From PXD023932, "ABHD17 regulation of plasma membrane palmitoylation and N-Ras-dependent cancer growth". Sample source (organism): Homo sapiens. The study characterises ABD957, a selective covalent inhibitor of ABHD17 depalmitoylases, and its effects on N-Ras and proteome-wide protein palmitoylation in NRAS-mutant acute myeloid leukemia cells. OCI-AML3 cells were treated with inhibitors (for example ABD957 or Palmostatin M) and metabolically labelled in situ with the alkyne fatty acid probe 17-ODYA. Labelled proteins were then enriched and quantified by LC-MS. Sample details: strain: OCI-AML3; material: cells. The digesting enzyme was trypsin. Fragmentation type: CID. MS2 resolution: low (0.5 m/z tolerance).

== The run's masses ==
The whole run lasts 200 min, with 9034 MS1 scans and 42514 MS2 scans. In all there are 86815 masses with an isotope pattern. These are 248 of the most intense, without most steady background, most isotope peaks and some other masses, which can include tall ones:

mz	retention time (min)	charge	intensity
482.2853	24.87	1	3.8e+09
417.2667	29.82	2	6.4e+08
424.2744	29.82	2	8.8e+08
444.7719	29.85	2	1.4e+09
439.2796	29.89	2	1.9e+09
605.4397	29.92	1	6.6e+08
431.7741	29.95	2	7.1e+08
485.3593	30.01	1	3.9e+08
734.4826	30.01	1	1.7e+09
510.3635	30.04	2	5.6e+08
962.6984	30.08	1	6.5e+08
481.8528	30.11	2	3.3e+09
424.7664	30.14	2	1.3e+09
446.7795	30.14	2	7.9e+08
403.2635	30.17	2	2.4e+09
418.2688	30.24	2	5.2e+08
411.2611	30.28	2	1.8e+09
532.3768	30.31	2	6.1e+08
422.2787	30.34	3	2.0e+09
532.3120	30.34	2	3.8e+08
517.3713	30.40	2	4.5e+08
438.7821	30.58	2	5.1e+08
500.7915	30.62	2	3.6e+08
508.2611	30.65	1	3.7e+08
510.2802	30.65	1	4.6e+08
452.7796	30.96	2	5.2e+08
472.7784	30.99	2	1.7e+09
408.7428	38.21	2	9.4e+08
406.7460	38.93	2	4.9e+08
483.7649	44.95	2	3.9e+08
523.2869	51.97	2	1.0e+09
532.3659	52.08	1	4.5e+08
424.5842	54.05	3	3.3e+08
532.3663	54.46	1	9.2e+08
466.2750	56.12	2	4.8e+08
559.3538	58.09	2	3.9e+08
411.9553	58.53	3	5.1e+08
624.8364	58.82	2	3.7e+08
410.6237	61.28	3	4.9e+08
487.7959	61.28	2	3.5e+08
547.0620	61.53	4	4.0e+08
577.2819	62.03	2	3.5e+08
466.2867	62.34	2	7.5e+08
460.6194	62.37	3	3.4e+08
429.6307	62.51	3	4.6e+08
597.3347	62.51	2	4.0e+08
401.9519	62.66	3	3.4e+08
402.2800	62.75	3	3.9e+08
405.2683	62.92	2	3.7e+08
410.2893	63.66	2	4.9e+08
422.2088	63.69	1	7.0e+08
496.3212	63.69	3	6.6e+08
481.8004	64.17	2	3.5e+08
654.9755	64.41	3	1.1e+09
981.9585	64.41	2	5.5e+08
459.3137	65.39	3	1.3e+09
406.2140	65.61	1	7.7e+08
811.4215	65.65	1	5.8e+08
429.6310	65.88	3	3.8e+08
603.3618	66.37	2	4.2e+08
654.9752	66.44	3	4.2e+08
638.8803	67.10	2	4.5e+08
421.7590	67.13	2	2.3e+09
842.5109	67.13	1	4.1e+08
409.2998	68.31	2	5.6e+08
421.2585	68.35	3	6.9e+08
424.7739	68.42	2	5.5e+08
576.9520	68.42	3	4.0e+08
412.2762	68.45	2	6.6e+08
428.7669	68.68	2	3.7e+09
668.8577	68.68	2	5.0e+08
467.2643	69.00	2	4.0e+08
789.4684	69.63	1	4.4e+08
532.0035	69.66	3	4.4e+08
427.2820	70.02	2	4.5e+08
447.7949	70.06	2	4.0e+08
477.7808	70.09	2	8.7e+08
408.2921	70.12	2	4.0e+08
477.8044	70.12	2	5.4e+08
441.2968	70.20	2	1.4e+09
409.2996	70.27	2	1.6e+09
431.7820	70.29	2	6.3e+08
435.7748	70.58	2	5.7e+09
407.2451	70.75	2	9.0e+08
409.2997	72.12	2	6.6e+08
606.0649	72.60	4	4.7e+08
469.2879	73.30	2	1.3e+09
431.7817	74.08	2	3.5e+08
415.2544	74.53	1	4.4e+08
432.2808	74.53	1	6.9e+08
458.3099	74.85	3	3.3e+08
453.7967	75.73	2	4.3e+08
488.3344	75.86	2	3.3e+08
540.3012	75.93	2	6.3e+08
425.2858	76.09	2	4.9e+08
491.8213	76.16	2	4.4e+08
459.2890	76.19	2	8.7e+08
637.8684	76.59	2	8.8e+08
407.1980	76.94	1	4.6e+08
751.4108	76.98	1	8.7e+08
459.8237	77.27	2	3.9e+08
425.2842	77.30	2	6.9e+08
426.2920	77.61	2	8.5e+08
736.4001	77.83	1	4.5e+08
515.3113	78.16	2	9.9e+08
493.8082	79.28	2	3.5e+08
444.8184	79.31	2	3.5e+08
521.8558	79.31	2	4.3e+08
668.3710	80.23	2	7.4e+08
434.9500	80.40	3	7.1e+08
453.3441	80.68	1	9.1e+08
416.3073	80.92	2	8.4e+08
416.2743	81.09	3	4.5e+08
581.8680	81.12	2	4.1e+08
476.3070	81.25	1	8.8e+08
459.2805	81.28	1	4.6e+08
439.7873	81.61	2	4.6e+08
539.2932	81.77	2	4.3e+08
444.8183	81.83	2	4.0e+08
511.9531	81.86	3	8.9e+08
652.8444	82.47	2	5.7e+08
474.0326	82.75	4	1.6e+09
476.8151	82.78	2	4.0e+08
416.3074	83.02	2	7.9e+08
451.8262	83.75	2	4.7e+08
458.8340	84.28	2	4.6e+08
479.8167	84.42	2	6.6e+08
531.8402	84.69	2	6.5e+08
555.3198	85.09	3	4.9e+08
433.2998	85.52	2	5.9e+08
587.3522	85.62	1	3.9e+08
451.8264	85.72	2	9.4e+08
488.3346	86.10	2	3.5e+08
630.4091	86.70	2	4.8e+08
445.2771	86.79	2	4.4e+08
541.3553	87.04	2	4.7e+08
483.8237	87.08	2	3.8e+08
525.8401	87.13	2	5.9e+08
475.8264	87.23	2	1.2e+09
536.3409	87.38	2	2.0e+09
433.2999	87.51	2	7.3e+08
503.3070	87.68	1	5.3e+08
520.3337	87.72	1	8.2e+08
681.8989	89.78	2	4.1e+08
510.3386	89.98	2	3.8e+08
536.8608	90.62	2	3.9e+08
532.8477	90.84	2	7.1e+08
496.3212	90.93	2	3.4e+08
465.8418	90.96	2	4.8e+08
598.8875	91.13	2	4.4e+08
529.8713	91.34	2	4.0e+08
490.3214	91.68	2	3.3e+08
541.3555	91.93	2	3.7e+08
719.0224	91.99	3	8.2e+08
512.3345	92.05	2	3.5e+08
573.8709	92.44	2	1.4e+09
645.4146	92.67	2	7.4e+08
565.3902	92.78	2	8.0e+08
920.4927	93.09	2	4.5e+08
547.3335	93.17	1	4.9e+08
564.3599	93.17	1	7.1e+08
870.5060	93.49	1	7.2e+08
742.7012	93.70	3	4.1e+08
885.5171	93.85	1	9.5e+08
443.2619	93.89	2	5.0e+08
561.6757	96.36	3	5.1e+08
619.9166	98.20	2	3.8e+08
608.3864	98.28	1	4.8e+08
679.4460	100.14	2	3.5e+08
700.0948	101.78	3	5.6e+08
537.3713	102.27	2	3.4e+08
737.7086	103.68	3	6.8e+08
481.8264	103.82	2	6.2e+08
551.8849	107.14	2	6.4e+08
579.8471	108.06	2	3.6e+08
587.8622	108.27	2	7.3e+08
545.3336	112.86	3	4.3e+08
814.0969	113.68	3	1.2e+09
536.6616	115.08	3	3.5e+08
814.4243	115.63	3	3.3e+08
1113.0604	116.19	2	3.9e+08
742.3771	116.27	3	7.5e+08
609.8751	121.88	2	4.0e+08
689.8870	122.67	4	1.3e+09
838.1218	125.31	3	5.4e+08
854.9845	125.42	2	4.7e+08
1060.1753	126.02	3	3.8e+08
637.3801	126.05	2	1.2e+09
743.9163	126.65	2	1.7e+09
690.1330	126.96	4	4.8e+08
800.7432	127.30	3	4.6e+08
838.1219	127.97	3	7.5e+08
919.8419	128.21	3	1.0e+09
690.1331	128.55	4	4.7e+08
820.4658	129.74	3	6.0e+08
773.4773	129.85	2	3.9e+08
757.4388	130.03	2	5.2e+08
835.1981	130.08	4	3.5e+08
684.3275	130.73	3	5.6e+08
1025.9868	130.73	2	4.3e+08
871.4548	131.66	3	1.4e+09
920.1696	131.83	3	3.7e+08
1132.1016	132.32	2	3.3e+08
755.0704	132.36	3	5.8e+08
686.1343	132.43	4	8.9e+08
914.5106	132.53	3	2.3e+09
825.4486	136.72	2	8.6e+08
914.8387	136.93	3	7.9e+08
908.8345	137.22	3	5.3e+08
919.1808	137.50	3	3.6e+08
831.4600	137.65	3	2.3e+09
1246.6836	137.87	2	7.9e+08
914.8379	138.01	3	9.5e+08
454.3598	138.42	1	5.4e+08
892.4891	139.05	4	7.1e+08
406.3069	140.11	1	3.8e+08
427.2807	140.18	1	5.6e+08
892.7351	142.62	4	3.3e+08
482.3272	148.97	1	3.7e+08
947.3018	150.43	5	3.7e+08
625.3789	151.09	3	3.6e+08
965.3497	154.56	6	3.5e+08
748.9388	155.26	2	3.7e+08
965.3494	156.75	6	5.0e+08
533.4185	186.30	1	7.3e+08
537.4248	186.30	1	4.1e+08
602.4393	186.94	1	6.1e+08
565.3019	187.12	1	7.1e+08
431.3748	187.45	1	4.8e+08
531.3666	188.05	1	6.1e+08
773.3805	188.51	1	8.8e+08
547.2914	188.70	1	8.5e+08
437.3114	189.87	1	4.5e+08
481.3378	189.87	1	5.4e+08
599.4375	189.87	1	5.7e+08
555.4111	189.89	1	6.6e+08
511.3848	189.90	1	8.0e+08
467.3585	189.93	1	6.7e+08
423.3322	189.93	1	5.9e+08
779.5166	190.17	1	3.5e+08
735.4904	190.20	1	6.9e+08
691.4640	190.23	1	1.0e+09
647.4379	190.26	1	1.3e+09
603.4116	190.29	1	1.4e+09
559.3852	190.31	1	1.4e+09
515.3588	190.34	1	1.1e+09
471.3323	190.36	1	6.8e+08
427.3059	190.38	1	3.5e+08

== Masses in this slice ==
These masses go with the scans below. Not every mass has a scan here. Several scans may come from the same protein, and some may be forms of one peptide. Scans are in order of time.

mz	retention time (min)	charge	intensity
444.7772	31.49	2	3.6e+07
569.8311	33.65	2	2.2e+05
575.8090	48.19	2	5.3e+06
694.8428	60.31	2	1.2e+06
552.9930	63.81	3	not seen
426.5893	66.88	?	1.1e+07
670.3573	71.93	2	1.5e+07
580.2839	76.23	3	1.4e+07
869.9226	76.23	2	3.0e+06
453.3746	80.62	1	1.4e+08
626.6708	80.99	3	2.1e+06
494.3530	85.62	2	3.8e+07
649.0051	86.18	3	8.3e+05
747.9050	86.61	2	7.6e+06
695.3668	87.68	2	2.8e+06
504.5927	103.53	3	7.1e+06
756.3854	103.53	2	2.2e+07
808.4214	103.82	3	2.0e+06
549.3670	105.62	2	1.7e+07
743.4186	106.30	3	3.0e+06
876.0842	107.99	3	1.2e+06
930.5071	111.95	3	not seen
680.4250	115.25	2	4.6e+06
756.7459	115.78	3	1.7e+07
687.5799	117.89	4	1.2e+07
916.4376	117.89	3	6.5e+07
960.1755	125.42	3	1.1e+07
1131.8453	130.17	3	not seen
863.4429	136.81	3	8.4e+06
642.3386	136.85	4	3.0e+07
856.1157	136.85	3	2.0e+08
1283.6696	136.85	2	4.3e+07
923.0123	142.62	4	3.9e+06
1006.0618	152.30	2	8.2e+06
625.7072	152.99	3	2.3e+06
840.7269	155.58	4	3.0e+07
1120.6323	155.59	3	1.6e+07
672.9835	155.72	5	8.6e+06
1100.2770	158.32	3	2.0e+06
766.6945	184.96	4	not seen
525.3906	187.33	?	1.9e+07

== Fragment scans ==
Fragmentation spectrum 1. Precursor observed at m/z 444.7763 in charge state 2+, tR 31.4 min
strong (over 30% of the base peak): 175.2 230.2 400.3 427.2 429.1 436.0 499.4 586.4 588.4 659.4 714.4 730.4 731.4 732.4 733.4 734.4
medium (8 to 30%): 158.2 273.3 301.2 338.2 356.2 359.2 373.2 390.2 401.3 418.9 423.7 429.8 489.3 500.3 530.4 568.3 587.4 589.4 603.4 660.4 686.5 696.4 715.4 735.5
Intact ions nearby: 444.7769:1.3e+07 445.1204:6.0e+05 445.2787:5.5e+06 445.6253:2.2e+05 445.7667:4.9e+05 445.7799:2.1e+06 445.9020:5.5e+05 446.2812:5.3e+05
Candidates: no peptide assigned

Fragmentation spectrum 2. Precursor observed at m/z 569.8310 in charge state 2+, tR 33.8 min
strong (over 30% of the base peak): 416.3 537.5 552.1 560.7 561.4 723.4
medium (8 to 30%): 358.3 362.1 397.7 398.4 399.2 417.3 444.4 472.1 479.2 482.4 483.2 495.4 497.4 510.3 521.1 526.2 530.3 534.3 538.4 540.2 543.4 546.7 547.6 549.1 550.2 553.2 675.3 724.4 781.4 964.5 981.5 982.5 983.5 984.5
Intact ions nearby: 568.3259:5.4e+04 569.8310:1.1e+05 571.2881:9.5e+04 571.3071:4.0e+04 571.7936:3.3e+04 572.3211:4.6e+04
Candidates:
1. (tmt)-QHIDAVAR, probability 95%
From: ATP-dependent RNA helicase DDX24 (DDX24, Q9GZR7)
Marked peaks: b1 = 358.3, y4-NH3 = 399.2, y4 = 416.3, y4 13C = 417.3, b2 = 495.4, parent-H2O++ = 560.7, b4 = 723.4, b4 13C = 724.4, y7 = 781.4, b7 = 964.5

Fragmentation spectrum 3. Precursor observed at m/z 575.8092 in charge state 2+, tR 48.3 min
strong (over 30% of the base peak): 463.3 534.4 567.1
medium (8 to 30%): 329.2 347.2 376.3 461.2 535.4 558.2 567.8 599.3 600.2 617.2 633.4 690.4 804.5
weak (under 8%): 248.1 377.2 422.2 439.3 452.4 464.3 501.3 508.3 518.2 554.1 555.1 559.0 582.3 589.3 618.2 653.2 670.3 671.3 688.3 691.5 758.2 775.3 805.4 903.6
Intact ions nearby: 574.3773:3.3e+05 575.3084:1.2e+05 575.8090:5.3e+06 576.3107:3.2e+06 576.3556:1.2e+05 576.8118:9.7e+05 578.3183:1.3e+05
Candidates:
1. C(cam)SVNGVASK(tmt), probability 99%
From: Methylcrotonoyl-CoA carboxylase subunit alpha, mitochondrial (MCCC1, Q96RQ3)
Marked peaks: b2 = 248.1, b3-H2O = 329.2, b3 = 347.2, y1 = 376.3, y1 13C = 377.2, y7++ = 452.4, b4 = 461.2, y2 = 463.3, y2 13C = 464.3, b5-NH3 = 501.3, b5 = 518.2, y3 = 534.4, y3 13C = 535.4, parent-H2O++ = 567.1, a6 = 589.3, b6-H2O = 599.3, b6 = 617.2, b6 13C = 618.2, y4 = 633.4, b7-H2O = 670.3, b7-NH3 = 671.3, b7 = 688.3, y5 = 690.4, y5 13C = 691.5, b8 = 775.3, y6 = 804.5, y6 13C = 805.4, y7 = 903.6

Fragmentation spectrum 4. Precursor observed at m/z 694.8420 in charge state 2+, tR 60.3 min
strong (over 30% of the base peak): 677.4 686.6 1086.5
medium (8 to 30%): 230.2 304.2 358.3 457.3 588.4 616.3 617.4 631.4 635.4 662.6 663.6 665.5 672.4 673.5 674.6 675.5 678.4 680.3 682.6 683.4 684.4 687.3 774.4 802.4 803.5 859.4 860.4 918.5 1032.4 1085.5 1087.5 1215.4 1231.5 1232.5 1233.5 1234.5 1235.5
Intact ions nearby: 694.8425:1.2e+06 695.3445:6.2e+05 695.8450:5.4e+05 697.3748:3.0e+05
Candidates:
1. (tmt)-QNGSWGPEER, probability 99%
From: Galectin-9 (LGALS9, O00182)
Marked peaks: y2 = 304.2, b1 = 358.3, a4 = 588.4, b4 = 616.3, b5 = 802.4, b6 = 859.4, y7 = 860.4, b8 = 1085.5

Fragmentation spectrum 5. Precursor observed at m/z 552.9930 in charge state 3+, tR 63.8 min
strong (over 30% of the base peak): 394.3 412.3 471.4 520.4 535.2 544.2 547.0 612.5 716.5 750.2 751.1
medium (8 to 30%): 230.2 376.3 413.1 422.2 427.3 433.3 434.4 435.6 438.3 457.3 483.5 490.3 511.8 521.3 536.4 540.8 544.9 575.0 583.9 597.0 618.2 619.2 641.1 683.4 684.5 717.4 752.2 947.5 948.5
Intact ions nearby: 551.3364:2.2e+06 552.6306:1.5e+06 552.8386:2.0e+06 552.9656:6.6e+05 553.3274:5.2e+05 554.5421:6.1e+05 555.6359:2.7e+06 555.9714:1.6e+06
Candidates:
1. (tmt)-MRPQQAPVSGK(tmt), probability 99%
From: Golgin subfamily A member 7 (GOLGA7, Q7Z5G4)
Marked peaks: y1 = 376.3, y6++ = 394.3, y2 = 433.3, b6++ = 471.4, y3 = 520.4, y3 13C = 521.3, parent-H2O+++ = 547.0, y5 = 716.5, y5 13C = 717.4

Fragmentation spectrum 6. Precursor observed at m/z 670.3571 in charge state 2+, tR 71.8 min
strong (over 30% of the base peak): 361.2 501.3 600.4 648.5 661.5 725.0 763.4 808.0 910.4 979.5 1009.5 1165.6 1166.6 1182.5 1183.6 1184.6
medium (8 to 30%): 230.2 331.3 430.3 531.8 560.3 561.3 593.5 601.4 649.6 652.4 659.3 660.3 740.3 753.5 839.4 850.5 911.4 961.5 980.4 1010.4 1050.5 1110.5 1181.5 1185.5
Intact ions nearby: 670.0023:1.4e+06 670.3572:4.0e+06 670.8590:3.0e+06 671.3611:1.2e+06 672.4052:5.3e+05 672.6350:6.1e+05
Candidates:
1. (tmt)-TVAVYSEADR, probability 99%
From: Methylcrotonoyl-CoA carboxylase subunit alpha, mitochondrial (MCCC1, Q96RQ3)
Marked peaks: b1 = 331.3, y3 = 361.2, b2 = 430.3, b3 = 501.3, b4 = 600.4, b4 13C = 601.4, parent-H2O++ = 661.5, y6 = 740.3, b5 = 763.4, y7 = 839.4, b6 = 850.5, y8 = 910.4, y8 13C = 911.4, b7-H2O = 961.5, b7 = 979.5, b7 13C = 980.4, y9 = 1009.5, y9 13C = 1010.4, b8 = 1050.5, b9 = 1165.6, b9 13C = 1166.6

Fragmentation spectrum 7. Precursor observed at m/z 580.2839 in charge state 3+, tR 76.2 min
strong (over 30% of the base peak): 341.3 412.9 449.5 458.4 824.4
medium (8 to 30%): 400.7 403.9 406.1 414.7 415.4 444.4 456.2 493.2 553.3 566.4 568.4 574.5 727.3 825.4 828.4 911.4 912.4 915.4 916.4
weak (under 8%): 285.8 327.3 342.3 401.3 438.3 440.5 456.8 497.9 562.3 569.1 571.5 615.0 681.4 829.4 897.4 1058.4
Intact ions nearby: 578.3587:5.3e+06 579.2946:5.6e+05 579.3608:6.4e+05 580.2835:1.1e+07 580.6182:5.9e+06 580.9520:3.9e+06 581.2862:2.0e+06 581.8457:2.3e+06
Candidates:
1. (tmt)-AHDQFSPFSSSSGR, probability 99%
From: Methylcrotonoyl-CoA carboxylase subunit alpha, mitochondrial (MCCC1, Q96RQ3)
Marked peaks: b4++ = 341.3, y8-H2O++ = 403.9, y4 = 406.1, y8++ = 412.9, b5++ = 414.7, b2 = 438.3, y9++ = 456.2, b6++ = 458.4, y5 = 493.2, b7-H2O++ = 497.9, b3 = 553.3, y6-H2O = 562.3, b8-H2O++ = 571.5, parent-H2O+++ = 574.5, b9-H2O++ = 615.0, b4 = 681.4, y7 = 727.3, y8 = 824.4, y8 13C = 825.4, b5 = 828.4, b5 13C = 829.4, b6-H2O = 897.4, y9 = 911.4, y9 13C = 912.4, b6 = 915.4, b6 13C = 916.4, y10 = 1058.4

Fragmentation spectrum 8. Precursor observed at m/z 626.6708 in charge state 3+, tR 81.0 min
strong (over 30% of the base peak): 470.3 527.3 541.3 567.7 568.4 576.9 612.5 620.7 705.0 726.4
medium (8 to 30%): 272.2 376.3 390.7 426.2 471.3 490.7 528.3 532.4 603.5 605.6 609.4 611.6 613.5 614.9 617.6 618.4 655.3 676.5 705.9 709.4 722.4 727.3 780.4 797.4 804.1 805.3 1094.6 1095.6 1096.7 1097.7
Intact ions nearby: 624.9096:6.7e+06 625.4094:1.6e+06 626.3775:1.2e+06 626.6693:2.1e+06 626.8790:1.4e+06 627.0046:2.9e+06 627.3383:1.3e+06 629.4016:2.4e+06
Candidates:
1. (tmt)-APDPVAAETAAQGPTPR, probability 99%
From: Acyl-CoA (8-3)-desaturase (FADS1, O60427)
Marked peaks: y2 = 272.2, b7++ = 426.2, y4 = 470.3, y4 13C = 471.3, b8++ = 490.7, y5 = 527.3, y5 13C = 528.3, b9-H2O++ = 532.4, b9++ = 541.3, b10-H2O++ = 567.7, b10++ = 576.9, b11-H2O++ = 603.5, b11++ = 612.5, parent-H2O+++ = 620.7, y6 = 655.3, b12++ = 676.5, b13++ = 705.0, b5 = 709.4, y7 = 726.4, y7 13C = 727.3, b6 = 780.4, y8 = 797.4, b15++ = 804.1

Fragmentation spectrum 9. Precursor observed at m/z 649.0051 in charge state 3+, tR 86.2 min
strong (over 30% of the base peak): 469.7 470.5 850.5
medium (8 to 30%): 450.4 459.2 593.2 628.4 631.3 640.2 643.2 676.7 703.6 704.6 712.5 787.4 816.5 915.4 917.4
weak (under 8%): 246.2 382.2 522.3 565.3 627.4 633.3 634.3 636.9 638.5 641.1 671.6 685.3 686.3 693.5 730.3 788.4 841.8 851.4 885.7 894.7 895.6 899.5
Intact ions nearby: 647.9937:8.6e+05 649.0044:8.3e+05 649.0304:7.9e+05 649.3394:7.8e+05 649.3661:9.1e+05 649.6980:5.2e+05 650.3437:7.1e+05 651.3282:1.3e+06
Candidates:
1. (tmt)-SQEEITLQGHAFEAR, probability 99%
From: Methylcrotonoyl-CoA carboxylase subunit alpha, mitochondrial (MCCC1, Q96RQ3)
Marked peaks: y2 = 246.2, b6++ = 459.2, y4 = 522.3, y10++ = 565.3, y5 = 593.2, parent-H2O+++ = 643.2, b10++ = 676.7, b4-H2O = 685.3, b11-H2O++ = 703.6, b11++ = 712.5, y6 = 730.3, y7 = 787.4, y7 13C = 788.4, b5 = 816.5, b13++ = 850.5, b6-H2O = 899.5, y8 = 915.4, b6 = 917.4

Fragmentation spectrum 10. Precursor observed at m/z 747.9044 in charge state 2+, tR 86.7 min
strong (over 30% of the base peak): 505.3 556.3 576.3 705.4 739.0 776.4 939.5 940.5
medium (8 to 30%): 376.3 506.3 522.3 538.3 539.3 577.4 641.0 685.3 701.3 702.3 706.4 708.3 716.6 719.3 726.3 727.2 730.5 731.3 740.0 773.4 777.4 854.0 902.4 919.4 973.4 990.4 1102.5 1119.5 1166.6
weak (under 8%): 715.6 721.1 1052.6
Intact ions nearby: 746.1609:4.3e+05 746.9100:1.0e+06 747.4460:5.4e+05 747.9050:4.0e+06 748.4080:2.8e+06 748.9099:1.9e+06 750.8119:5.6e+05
Candidates:
1. TLNNLYAEAEK(tmt), probability 99%
From: Golgin subfamily A member 7 (GOLGA7, Q7Z5G4)
Marked peaks: y1 = 376.3, y2 = 505.3, y2 13C = 506.3, b5-H2O = 538.3, b5-NH3 = 539.3, b5 = 556.3, y3 = 576.3, y3 13C = 577.4, y9++ = 641.0, b6-H2O = 701.3, b6-NH3 = 702.3, y4 = 705.4, y4 13C = 706.4, b6 = 719.3, parent-H2O++ = 739.0, b7-NH3 = 773.4, y5 = 776.4, y5 13C = 777.4, b8-NH3 = 902.4, b8 = 919.4, y6 = 939.5, y6 13C = 940.5, b9-NH3 = 973.4, b9 = 990.4, y7 = 1052.6, b10-NH3 = 1102.5, b10 = 1119.5, y8 = 1166.6

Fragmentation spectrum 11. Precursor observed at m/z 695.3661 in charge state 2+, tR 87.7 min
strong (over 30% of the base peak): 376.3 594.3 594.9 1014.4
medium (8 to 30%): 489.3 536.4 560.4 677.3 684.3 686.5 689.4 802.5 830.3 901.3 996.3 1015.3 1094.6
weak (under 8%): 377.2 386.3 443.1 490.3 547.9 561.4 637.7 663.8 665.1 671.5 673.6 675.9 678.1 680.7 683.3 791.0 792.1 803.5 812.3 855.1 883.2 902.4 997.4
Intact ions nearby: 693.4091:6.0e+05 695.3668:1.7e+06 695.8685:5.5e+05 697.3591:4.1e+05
Candidates:
1. DSPC(cam)QLEALK(tmt), probability 99%
From: Ribonuclease inhibitor (RNH1, P13489)
Marked peaks: y1 = 376.3, y1 13C = 377.2, y2 = 489.3, y2 13C = 490.3, y3 = 560.4, y3 13C = 561.4, y8++ = 594.3, y4-H2O = 671.5, b6-H2O = 683.3, b6-NH3 = 684.3, parent-H2O++ = 686.5, y4 = 689.4, y5 = 802.5, y5 13C = 803.5, b7-H2O = 812.3, b7 = 830.3, b8 = 901.3, b8 13C = 902.4, b9-H2O = 996.3, b9 = 1014.4, b9 13C = 1015.3

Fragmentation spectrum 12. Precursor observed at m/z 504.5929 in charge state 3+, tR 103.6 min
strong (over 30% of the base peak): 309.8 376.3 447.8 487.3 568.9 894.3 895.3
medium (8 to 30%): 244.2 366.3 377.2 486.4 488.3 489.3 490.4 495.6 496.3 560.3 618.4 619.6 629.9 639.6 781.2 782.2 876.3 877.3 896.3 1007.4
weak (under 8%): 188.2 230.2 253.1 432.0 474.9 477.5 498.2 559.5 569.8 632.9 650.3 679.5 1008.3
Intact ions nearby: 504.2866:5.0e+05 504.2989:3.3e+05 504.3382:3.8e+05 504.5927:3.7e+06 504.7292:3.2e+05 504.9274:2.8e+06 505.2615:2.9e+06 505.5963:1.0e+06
Candidates:
1. SFNDDAMLIEK(tmt), probability 99%
From: Methylcrotonoyl-CoA carboxylase subunit alpha, mitochondrial (MCCC1, Q96RQ3)
Marked peaks: y2++ = 253.1, y3++ = 309.8, y4++ = 366.3, y1 = 376.3, y1 13C = 377.2, y5++ = 432.0, b8++ = 447.8, y2-H2O = 487.3, y2-H2O 13C = 488.3, b10++ = 568.9, y3 = 618.4, y3 13C = 619.6, y9++ = 639.6, b6 = 650.3, b7 = 781.2, b7 13C = 782.2, b8-H2O = 876.3, b8-NH3 = 877.3, b8 = 894.3, b8 13C = 895.3, b9 = 1007.4, b9 13C = 1008.3

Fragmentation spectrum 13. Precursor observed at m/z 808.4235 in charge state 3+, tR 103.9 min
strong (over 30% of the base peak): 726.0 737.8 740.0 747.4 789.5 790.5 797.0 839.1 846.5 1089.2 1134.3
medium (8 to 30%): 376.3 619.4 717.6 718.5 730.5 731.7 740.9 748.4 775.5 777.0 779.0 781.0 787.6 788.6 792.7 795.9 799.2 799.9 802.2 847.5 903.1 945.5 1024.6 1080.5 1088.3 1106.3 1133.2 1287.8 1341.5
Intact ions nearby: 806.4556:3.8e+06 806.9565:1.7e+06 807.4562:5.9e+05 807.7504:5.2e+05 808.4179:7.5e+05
Candidates:
1. (tmt)-AAMFTAGSNFNHVVQNEK(tmt), probability 90%
From: Protein-S-isoprenylcysteine O-methyltransferase (ICMT, O60725)
Marked peaks: y1 = 376.3, y3 = 619.4, b12++ = 740.0, y4 = 747.4, y4 13C = 748.4, b13++ = 789.5, b14++ = 839.1, y5 = 846.5, y5 13C = 847.5, b15++ = 903.1, y6 = 945.5, b17++ = 1024.6, b9 = 1080.5, b11 = 1341.5

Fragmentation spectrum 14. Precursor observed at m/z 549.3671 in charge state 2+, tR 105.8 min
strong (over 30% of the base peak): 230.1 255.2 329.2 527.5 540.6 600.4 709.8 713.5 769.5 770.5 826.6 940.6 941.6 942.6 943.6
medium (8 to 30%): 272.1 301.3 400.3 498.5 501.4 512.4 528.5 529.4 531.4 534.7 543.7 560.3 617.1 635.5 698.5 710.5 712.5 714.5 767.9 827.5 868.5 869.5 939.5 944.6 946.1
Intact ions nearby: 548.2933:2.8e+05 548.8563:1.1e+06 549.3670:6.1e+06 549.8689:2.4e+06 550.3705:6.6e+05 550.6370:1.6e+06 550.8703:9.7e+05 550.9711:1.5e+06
Candidates:
1. (tmt)-TGLVLLPR, probability 99%
From: Isoform 2 of Transmembrane gamma-carboxyglutamic acid protein 1 (PRRG1, O14668-2)
Marked peaks: y2 = 272.1, y4 = 498.5, b3 = 501.4, parent-H2O++ = 540.6, b4 = 600.4, y6 = 710.5, b5 = 713.5, b5 13C = 714.5, b6 = 826.6, b6 13C = 827.5

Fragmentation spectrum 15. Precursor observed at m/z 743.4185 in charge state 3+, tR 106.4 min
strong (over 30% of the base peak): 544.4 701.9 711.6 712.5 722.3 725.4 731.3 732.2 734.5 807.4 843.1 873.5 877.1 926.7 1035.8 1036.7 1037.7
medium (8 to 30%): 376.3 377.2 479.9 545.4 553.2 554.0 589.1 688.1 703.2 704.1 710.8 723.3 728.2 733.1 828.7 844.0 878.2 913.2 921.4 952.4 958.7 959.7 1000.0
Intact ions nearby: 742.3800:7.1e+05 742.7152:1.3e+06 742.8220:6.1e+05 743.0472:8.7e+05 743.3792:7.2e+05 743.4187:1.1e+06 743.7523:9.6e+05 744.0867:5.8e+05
Candidates:
1. (tmt)-FVSEDNMAFGK(tmt)PAK(tmt), probability 99%
From: Transmembrane protein 222 (TMEM222, Q9H0R3)
Marked peaks: y1 = 376.3, y5++ = 479.9, y3 = 544.4, b8-H2O++ or y6++ = 553.2, y7++ = 589.1, y9++ = 711.6, b5 = 807.4, b11++ = 843.1, y12++ = 877.1, b6 = 921.4, y13++ = 926.7, y5 = 958.7

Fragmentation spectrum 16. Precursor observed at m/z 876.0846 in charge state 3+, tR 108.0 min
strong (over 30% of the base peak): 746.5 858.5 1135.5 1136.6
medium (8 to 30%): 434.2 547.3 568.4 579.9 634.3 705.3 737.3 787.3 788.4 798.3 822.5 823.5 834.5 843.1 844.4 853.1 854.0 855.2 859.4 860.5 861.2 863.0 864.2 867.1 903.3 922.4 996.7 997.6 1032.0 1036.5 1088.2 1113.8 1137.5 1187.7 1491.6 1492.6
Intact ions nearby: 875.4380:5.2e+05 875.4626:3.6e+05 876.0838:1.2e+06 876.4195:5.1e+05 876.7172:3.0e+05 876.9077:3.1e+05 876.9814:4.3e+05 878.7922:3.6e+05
Candidates:
1. (tmt)-SIDDYVNVPESGESAEASLDGSR, probability 90%
From: Linker for activation of T-cells family member 1 (LAT, O43561)
Marked peaks: y4 = 434.2, y5 = 547.3, b8++ = 568.4, y6 = 634.3, y7 = 705.3, y15-H2O++ = 737.3, y15++ = 746.5, b5 = 823.5, y8 = 834.5, y17-NH3++ or y17-H2O++ = 844.4, y17++ = 853.1, b6 = 922.4, b7 = 1036.5, b19-H2O++ = 1088.2, b8 = 1135.5, b8 13C = 1136.6, y15 = 1491.6, y15 13C = 1492.6

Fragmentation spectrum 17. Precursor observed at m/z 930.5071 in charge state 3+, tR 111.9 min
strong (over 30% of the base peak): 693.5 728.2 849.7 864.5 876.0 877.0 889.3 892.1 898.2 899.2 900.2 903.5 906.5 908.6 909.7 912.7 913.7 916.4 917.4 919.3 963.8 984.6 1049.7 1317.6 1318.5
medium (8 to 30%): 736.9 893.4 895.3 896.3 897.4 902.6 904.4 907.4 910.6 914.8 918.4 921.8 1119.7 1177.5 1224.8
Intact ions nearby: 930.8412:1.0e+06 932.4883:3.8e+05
Candidates:
1. (tmt)-K(tmt)NVLLANSSSPQVEGDFAMAPR, probability 90%
From: Protein angel homolog 1 (ANGEL1, Q9UNK9)
Marked peaks: b9++ = 693.5, b10++ = 736.9, b12++ = 849.7, y8 = 864.5, b13++ = 899.2, b14++ = 963.8, b16++ = 1049.7, y12 = 1317.6, y12 13C = 1318.5

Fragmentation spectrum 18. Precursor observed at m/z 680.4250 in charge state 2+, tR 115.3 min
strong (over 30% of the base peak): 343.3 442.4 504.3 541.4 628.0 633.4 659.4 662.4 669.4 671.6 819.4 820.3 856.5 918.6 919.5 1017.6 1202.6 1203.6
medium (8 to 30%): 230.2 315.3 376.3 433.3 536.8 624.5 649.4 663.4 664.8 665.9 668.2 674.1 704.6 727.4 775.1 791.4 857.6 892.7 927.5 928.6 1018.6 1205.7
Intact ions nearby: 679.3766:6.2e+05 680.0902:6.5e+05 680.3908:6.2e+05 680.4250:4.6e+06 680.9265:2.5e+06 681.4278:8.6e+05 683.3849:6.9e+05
Candidates:
1. (tmt)-LVVWEAGK(tmt), probability 99%
From: Interleukin-3 receptor subunit alpha (IL3RA, P26951)
Marked peaks: a1 = 315.3, b1 = 343.3, y1 = 376.3, y2 = 433.3, b2 = 442.4, y3 = 504.3, b3 = 541.4, y4 = 633.4, parent-H2O++ = 671.6, b4 = 727.4, y5 = 819.4, y5 13C = 820.3, b5 = 856.5, b5 13C = 857.6, y6 = 918.6, y6 13C = 919.5, b6 = 927.5, y7 = 1017.6, y7 13C = 1018.6

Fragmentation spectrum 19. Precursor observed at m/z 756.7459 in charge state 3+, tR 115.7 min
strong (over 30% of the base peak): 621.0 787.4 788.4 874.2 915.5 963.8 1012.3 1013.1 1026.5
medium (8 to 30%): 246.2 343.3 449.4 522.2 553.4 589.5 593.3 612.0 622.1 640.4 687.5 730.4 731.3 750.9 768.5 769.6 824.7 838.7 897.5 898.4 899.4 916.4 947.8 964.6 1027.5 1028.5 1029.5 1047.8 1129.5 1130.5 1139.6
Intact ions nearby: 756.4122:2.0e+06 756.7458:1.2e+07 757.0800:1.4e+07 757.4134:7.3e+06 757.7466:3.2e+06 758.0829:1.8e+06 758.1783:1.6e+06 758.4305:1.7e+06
Compared with scan 9, the neutral mass is about 323.22 Da heavier. The peaks in common include scan 9's y2, y4, y5, y6, y7 and y8. Shifted by that mass, divided by the ion's charge: scan 9's b5 to 1139.6 (b8 here), b6++ to 621.0 (b9++ here), b10++ to 838.7 (b13++ here), b11++ to 874.2 (b14++ here), b13++ to 1012.3 (b16++ here).
Candidates:
1. (tmt)-IPLSQEEITLQGHAFEAR, probability 99%
From: Methylcrotonoyl-CoA carboxylase subunit alpha, mitochondrial (MCCC1, Q96RQ3)
Marked peaks: y2 = 246.2, b1 = 343.3, b6++ or y8-H2O++ = 449.4, y4 = 522.2, b3 = 553.4, y5 = 593.3, b9-H2O++ = 612.0, b9++ = 621.0, b4 = 640.4, y6 = 730.4, b5 = 768.5, y7 = 787.4, y7 13C = 788.4, b13++ = 838.7, b14++ = 874.2, b6 = 897.5, y8-NH3 = 898.4, y8-NH3 13C = 899.4, y8 = 915.5, y8 13C = 916.4, b15++ = 947.8, y17++ = 963.8, b16++ = 1012.3, b7 = 1026.5, b7 13C = 1027.5, y9 = 1028.5, y9 13C = 1029.5, b17++ = 1047.8, y10 = 1129.5, y10 13C = 1130.5, b8 = 1139.6

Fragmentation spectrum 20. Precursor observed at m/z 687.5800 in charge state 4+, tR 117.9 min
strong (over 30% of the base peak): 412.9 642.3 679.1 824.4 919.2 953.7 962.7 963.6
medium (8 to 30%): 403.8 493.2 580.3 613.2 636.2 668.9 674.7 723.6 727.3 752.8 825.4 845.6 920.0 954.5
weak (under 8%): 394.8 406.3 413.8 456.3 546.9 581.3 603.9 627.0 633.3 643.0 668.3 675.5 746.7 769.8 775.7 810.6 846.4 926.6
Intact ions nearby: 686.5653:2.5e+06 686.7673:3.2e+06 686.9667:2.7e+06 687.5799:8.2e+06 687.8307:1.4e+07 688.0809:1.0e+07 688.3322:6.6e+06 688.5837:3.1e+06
Compared with scan 7, this peptide measures about 1008.46 Da heavier. Recurring here: that scan's y4, y5, y7, y8, y8++ and y9++. Moved by the same mass, divided by the ion's charge: that scan's b4++ to 845.6 (b13++ here), b5++ to 919.2 (b14++ here), b6++ to 962.7 (b15++ here).
Candidates:
1. (tmt)-AMTDTFTLQAHDQFSPFSSSSGR, probability 90%
From: Methylcrotonoyl-CoA carboxylase subunit alpha, mitochondrial (MCCC1, Q96RQ3)
Marked peaks: y4 = 406.3, y8++ = 412.9, y9++ = 456.3, y5 = 493.2, y6 = 580.3, y6 13C = 581.3, y7 = 727.3, y8 = 824.4, y8 13C = 825.4, b13++ = 845.6, b14++ = 919.2, y17++ = 926.6, b15-H2O++ = 953.7, b15++ = 962.7

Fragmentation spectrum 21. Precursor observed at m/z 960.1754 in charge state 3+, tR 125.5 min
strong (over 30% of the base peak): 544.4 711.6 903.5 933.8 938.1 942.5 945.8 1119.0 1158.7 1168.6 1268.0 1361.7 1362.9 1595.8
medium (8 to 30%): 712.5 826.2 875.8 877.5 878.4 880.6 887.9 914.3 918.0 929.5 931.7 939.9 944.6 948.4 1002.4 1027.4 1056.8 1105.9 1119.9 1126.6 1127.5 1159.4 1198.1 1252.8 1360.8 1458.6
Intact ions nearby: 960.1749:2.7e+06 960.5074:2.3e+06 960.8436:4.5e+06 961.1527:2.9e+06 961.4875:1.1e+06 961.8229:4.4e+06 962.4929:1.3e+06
Against scan 15, this peptide measures about 650.27 Da heavier. The peaks in common include scan 15's y3 and y9++. Shifted by that mass, divided by the ion's charge: scan 15's b11++ to 1168.6 (b17++ here).
Candidates:
1. (tmt)-DFAGPYFVSEDNMAFGK(tmt)PAK(tmt), probability 90%
From: Transmembrane protein 222 (TMEM222, Q9H0R3)
Marked peaks: y3 = 544.4, y9++ = 711.6, b14-H2O++ = 878.4, b6 = 880.6, b7 = 1027.4, y6 = 1105.9, b8 = 1126.6, y17++ = 1158.7, b17++ = 1168.6, y19++ = 1268.0

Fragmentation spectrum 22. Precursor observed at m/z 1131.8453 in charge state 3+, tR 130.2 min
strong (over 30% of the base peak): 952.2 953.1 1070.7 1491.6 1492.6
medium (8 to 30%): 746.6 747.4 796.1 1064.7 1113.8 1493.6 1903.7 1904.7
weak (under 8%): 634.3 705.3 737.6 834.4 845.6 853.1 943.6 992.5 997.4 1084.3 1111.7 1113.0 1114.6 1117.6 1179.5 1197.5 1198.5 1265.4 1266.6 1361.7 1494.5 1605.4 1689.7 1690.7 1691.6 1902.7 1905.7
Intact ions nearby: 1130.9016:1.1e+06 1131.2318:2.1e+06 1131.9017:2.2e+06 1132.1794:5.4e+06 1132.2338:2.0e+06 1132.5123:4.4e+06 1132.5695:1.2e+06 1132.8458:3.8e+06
Against scan 16, this peptide measures about 767.28 Da heavier. Recurring here: that scan's y6, y7, y8, y15, y15++ and y17++. Moved by the same mass, divided by the ion's charge: that scan's b6 to 1689.7 (b13 here), b8 to 1902.7 (b15 here), b8++ to 952.2 (b15++ here).
Candidates:
1. (tmt)-DSAFSMESIDDYVNVPESGESAEASLDGSR, probability 90%
From: Linker for activation of T-cells family member 1 (LAT, O43561)
Marked peaks: y6 = 634.3, y7 = 705.3, y15++ = 746.6, y16++ = 796.1, y8 = 834.4, y17++ = 853.1, b15++ = 952.2, y10 = 992.5, b7 = 997.4, b17++ = 1064.7, b9-H2O = 1179.5, b9 = 1197.5, b9 13C = 1198.5, y13 = 1265.4, y13 13C = 1266.6, y15 = 1491.6, b13 = 1689.7, b15 = 1902.7

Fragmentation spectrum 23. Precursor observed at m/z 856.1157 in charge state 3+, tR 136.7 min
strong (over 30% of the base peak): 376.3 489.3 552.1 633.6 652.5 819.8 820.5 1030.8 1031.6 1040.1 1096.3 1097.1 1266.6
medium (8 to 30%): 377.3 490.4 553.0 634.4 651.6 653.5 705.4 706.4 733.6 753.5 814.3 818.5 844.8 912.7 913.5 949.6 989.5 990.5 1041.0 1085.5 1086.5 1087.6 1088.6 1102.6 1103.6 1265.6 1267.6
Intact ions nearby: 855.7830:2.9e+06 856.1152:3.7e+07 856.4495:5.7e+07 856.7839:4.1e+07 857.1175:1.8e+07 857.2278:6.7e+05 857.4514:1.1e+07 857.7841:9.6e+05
Candidates:
1. (tmt)-TFQVLGNLYSEGDC(cam)TYLK(tmt), probability 99%
From: Methylcrotonoyl-CoA carboxylase subunit alpha, mitochondrial (MCCC1, Q96RQ3)
Marked peaks: y1 = 376.3, y1 13C = 377.3, y2 = 489.3, b9++ = 633.6, y9++ = 651.6, y3 = 652.5, y3 13C = 653.5, b4 = 705.4, y4 = 753.5, b5 = 818.5, y5 = 913.5, b7 = 989.5, y7 = 1085.5, b17++ = 1096.3, b8 = 1102.6, b9 = 1265.6

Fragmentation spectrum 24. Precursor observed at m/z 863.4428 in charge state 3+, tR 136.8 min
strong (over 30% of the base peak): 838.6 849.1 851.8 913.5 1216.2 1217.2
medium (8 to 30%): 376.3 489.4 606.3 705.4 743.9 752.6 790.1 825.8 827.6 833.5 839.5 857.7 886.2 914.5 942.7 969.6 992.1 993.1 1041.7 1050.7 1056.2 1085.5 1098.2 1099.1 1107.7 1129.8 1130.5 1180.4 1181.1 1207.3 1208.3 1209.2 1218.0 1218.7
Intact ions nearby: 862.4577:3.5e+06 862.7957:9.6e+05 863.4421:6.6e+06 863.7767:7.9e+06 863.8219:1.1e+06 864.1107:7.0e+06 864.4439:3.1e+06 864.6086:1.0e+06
Compared with scan 23, the neutral mass is about 21.98 Da heavier. Shared peaks include scan 23's b4, y1, y2 and y5. Moved by the same mass: that scan's y7 to 1107.7.
Candidates:
1. (tmt)-TFQVLGNLYSEGDC(cam)TYLK(tmt) with a sodium ion in place of a proton (+21.982 Da) (unlocalised), probability 90%
From: Methylcrotonoyl-CoA carboxylase subunit alpha, mitochondrial (MCCC1, Q96RQ3)
Marked peaks: y1 = 376.3, y2 = 489.4, b3 = 606.3, b4 = 705.4, y10++ = 743.9, b13++ = 838.6, y13++ = 886.2, y5 = 913.5, y5 13C = 914.5, y14++ = 942.7, y15++ = 992.1, b16-H2O++ = 1041.7, y6 or b16++ = 1050.7, y16++ = 1056.2, b17-H2O++ = 1098.2, y7 = 1107.7, y17++ = 1129.8, y8-H2O = 1218.7

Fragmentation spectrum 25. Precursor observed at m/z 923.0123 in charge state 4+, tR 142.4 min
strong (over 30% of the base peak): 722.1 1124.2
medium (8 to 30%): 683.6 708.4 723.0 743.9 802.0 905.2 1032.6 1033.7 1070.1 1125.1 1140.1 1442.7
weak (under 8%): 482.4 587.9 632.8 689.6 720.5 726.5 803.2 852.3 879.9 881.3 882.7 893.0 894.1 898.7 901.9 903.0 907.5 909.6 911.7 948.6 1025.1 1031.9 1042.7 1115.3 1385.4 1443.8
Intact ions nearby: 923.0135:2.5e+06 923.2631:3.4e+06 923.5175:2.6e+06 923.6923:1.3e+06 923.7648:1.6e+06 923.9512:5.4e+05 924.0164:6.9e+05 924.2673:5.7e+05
Candidates:
1. (tmt)-RPHTVAPWPPAYPPVTSYPPLSQPDLLPIPR, probability 90%
From: Linker for activation of T-cells family member 1 (LAT, O43561)
Marked peaks: y4 = 482.4, b8++ = 587.9, y6 = 708.4, b11++ = 720.5, y13++ = 722.1, b18-H2O+++ = 743.9, b12++ = 802.0, b15++ = 948.6, b26+++ = 1032.6, b17-H2O++ = 1033.7, b17++ = 1042.7, b27+++ = 1070.1, b18-H2O++ = 1115.3, b18++ = 1124.2, b29+++ = 1140.1, b23++ = 1385.4, y13 = 1442.7, y13 13C = 1443.8

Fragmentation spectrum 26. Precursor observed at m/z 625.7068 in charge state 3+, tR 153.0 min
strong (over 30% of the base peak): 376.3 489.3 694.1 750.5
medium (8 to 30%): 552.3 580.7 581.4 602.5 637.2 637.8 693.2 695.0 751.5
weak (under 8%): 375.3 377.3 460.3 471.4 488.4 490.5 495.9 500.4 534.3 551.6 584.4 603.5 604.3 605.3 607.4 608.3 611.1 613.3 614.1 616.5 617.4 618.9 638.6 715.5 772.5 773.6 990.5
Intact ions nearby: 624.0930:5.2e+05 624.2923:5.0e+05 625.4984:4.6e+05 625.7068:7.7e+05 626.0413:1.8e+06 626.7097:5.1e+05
Candidates:
1. (tmt)-ESLC(cam)Q(deam)AALGLILK(tmt), probability 90%
From: Methylcrotonoyl-CoA carboxylase subunit alpha, mitochondrial (MCCC1, Q96RQ3)
Marked peaks: y1 = 376.3, y1 13C = 377.3, y2-H2O = 471.4, y2 = 489.3, y2 13C = 490.5, b7++ = 495.9, b8++ = 552.3, b9++ = 580.7, y3 = 602.5, y3 13C = 603.5, b10++ = 637.2, b11++ = 694.1, b12++ = 750.5, y5 = 772.5, y5 13C = 773.6, b7 = 990.5

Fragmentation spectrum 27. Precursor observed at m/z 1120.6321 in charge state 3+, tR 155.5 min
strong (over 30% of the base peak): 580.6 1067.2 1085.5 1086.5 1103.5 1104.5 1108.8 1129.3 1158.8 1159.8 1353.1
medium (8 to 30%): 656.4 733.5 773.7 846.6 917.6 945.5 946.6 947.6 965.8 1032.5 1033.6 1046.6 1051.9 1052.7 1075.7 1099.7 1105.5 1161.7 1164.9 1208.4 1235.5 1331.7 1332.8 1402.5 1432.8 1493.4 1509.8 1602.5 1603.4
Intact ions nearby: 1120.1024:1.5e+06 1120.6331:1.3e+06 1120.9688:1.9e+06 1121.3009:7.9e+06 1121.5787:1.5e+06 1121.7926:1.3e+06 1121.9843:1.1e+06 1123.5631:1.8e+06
Candidates:
1. (tmt)-LTLVC(cam)ESAPGPITMDLTGDLEALK(tmt)K(tmt), probability 99%
From: Rho GDP-dissociation inhibitor 2 (ARHGDIB, P52566)
Marked peaks: y6++ = 580.6, b4 = 656.4, y2 = 733.5, y10++ = 773.7, y3 = 846.6, y4 = 917.6, b6 = 945.5, b7 = 1032.5, b7 13C = 1033.6, y5 = 1046.6, b8-H2O = 1085.5, b8-H2O 13C = 1086.5, b8 = 1103.5, b8 13C = 1104.5, y17++ = 1129.3, y6 = 1159.8, y18++ = 1164.9, y19++ = 1208.4, y8 = 1331.7, y8 13C = 1332.8, y21++ = 1353.1, y22++ = 1402.5, y9 = 1432.8, y24++ = 1509.8

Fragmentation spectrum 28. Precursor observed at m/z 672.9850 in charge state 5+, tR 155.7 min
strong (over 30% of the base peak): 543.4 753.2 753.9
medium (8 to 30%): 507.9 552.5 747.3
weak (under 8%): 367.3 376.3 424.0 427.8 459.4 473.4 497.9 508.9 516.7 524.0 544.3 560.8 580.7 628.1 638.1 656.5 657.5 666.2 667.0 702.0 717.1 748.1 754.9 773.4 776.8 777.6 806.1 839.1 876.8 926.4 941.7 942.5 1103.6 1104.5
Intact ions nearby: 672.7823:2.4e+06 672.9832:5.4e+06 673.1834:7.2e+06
Candidates:
1. (tmt)-LTLVC(cam)ESAPGPITMDLTGDLEALK(tmt)K(tmt) with an M+1 precursor, probability 99%
From: Rho GDP-dissociation inhibitor 2 (ARHGDIB, P52566)
Marked peaks: y2++ = 367.3, y1 = 376.3, y3++ = 424.0, y4++ = 459.4, b7-H2O++ = 507.9, y5++ = 524.0, b8++ = 552.5, y7++ = 638.1, b4 = 656.5, y9++ = 717.1, y17-H2O+++ = 747.3, y17+++ = 753.2, b8 = 1103.6

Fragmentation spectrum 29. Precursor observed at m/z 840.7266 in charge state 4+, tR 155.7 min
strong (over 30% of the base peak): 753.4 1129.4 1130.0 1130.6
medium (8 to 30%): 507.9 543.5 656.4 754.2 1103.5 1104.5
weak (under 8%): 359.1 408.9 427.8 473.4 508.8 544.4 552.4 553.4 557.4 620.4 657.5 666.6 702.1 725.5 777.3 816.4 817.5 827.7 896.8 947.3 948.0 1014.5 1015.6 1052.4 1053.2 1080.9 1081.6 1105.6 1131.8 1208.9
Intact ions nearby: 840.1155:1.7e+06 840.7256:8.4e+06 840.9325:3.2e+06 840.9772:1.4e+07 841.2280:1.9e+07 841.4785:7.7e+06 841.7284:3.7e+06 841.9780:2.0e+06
The same neutral mass as scan 27, at another charge and at about the same time. Recurring here: that scan's b4, b8 and y17++.
Candidates:
1. (tmt)-LTLVC(cam)ESAPGPITMDLTGDLEALK(tmt)K(tmt), probability 90%
From: Rho GDP-dissociation inhibitor 2 (ARHGDIB, P52566)
Marked peaks: y1-NH3 = 359.1, b7-H2O++ = 507.9, b8-H2O++ = 543.5, b3 = 557.4, b4 = 656.4, b4 13C = 657.5, y8++ = 666.6, y17+++ = 753.4, b5 = 816.4, b7-H2O = 1014.5, b7-H2O 13C = 1015.6, y15++ = 1052.4, b8 = 1103.5, b8 13C = 1104.5, y17++ = 1129.4

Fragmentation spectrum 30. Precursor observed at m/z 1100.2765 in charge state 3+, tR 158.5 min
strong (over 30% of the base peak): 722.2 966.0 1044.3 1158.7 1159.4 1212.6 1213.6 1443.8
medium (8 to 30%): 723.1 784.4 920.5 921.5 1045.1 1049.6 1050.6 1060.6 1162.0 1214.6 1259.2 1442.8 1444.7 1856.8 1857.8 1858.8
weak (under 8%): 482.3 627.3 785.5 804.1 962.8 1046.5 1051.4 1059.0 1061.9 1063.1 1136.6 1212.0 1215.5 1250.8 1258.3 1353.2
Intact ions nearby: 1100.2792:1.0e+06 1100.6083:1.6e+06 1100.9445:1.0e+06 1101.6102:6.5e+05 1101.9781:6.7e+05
Relative to scan 25, the neutral mass is about 390.21 Da lighter. Recurring here: that scan's y4, y13 and y13++.
Candidates:
1. (tmt)-TVAPWPPAYPPVTSYPPLSQPDLLPIPR, probability 60%
2. anything else, probability 40%
From: Linker for activation of T-cells family member 1 (LAT, O43561), if the peptide is right
Marked peaks: y4 = 482.3, y13++ = 722.2, b5 = 784.4, b5 13C = 785.5, y8 = 920.5, y8 13C = 921.5, y19++ = 1044.3, b8 = 1049.6, b9 = 1212.6, y23++ = 1258.3, b23++ = 1353.2, y13 = 1442.8

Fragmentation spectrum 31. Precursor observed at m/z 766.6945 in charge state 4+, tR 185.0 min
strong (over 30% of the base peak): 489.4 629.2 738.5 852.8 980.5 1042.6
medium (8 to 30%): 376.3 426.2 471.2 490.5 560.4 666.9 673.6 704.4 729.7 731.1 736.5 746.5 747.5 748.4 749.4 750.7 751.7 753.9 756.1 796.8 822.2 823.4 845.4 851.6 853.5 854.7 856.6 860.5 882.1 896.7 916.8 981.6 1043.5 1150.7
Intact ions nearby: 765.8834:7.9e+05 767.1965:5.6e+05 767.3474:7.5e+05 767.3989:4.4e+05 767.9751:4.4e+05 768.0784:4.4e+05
Candidates:
1. (tmt)-LQPGLLEPSELQGLGALEATAWALK(tmt), probability 90%
From: [F-actin]-monooxygenase MICAL1 (MICAL1, Q8TDZ2)
Marked peaks: y1 = 376.3, b2 = 471.2, y2 = 489.4, y3 = 560.4, b5 = 738.5, y4 = 746.5, y4 13C = 747.5, b13++ = 796.8, b6 = 851.6, b14++ = 852.8, b7 = 980.5, b7 13C = 981.6, y18++ = 1042.6, b21-H2O++ = 1150.7

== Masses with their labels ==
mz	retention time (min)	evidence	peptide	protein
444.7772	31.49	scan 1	no label	-
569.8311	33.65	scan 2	(tmt)-QHIDAVAR	DDX24
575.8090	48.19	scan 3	C(cam)SVNGVASK(tmt)	MCCC1
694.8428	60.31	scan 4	(tmt)-QNGSWGPEER	LGALS9
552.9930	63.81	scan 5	(tmt)-MRPQQAPVSGK(tmt)	GOLGA7
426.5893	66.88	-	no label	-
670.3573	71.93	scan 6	(tmt)-TVAVYSEADR	MCCC1
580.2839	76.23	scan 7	(tmt)-AHDQFSPFSSSSGR	MCCC1
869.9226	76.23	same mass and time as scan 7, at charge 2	(tmt)-AHDQFSPFSSSSGR	MCCC1
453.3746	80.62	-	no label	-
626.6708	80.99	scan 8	(tmt)-APDPVAAETAAQGPTPR	FADS1
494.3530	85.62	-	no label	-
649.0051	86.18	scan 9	(tmt)-SQEEITLQGHAFEAR	MCCC1
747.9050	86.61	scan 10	TLNNLYAEAEK(tmt)	GOLGA7
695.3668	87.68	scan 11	DSPC(cam)QLEALK(tmt)	RNH1
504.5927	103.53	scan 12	SFNDDAMLIEK(tmt)	MCCC1
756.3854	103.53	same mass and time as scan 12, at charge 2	SFNDDAMLIEK(tmt)	MCCC1
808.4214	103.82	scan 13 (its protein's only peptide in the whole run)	(tmt)-AAMFTAGSNFNHVVQNEK(tmt)	ICMT (rests on one peptide)
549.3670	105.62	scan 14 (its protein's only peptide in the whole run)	(tmt)-TGLVLLPR	PRRG1 (rests on one peptide)
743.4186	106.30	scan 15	(tmt)-FVSEDNMAFGK(tmt)PAK(tmt)	TMEM222
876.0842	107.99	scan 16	(tmt)-SIDDYVNVPESGESAEASLDGSR	LAT
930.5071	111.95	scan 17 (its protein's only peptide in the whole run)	(tmt)-K(tmt)NVLLANSSSPQVEGDFAMAPR	ANGEL1 (rests on one peptide)
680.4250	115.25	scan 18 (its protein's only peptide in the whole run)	(tmt)-LVVWEAGK(tmt)	IL3RA (rests on one peptide)
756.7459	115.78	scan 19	(tmt)-IPLSQEEITLQGHAFEAR	MCCC1
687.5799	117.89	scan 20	(tmt)-AMTDTFTLQAHDQFSPFSSSSGR	MCCC1
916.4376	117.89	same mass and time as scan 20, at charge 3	(tmt)-AMTDTFTLQAHDQFSPFSSSSGR	MCCC1
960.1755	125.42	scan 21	(tmt)-DFAGPYFVSEDNMAFGK(tmt)PAK(tmt)	TMEM222
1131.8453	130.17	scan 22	(tmt)-DSAFSMESIDDYVNVPESGESAEASLDGSR	LAT
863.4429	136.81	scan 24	(tmt)-TFQVLGNLYSEGDC(cam)TYLK(tmt) with a sodium ion in place of a proton (+21.982 Da) (unlocalised)	MCCC1
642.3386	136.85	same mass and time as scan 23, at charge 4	(tmt)-TFQVLGNLYSEGDC(cam)TYLK(tmt)	MCCC1
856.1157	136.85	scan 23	(tmt)-TFQVLGNLYSEGDC(cam)TYLK(tmt)	MCCC1
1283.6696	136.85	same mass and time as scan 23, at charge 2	(tmt)-TFQVLGNLYSEGDC(cam)TYLK(tmt)	MCCC1
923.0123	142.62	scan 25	(tmt)-RPHTVAPWPPAYPPVTSYPPLSQPDLLPIPR	LAT
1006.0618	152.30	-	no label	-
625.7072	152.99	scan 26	(tmt)-ESLC(cam)Q(deam)AALGLILK(tmt)	MCCC1
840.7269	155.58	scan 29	(tmt)-LTLVC(cam)ESAPGPITMDLTGDLEALK(tmt)K(tmt)	ARHGDIB
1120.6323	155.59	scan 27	(tmt)-LTLVC(cam)ESAPGPITMDLTGDLEALK(tmt)K(tmt)	ARHGDIB
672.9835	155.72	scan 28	(tmt)-LTLVC(cam)ESAPGPITMDLTGDLEALK(tmt)K(tmt) with an M+1 precursor	ARHGDIB
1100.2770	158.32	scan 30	(tmt)-TVAPWPPAYPPVTSYPPLSQPDLLPIPR (uncertain)	LAT, if the peptide is right
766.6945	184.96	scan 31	(tmt)-LQPGLLEPSELQGLGALEATAWALK(tmt)	MICAL1
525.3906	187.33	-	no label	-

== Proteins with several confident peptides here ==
- Scans 3, 6, 7, 9, 12, 19, 20, 23, 24 and 26: 9 peptides of Methylcrotonoyl-CoA carboxylase subunit alpha, mitochondrial (MCCC1, Q96RQ3). These scans cover residues 75-84, 238-248, 368-385, 506-518, 521-543 and 582-608 of its 725 residues.
- Scans 5 and 10: 2 peptides of Golgin subfamily A member 7 (GOLGA7, Q7Z5G4). These scans cover residues 1-11 and 49-59 of its 137 residues.
- Scans 15 and 21: 2 peptides of Transmembrane protein 222 (TMEM222, Q9H0R3). These scans cover residues 85-104 of its 208 residues.
- Scans 16, 22 and 25: 3 peptides of Linker for activation of T-cells family member 1 (LAT, O43561). These scans cover residues 53-83 and 189-218 of its 262 residues. Scan 30 may belong here too.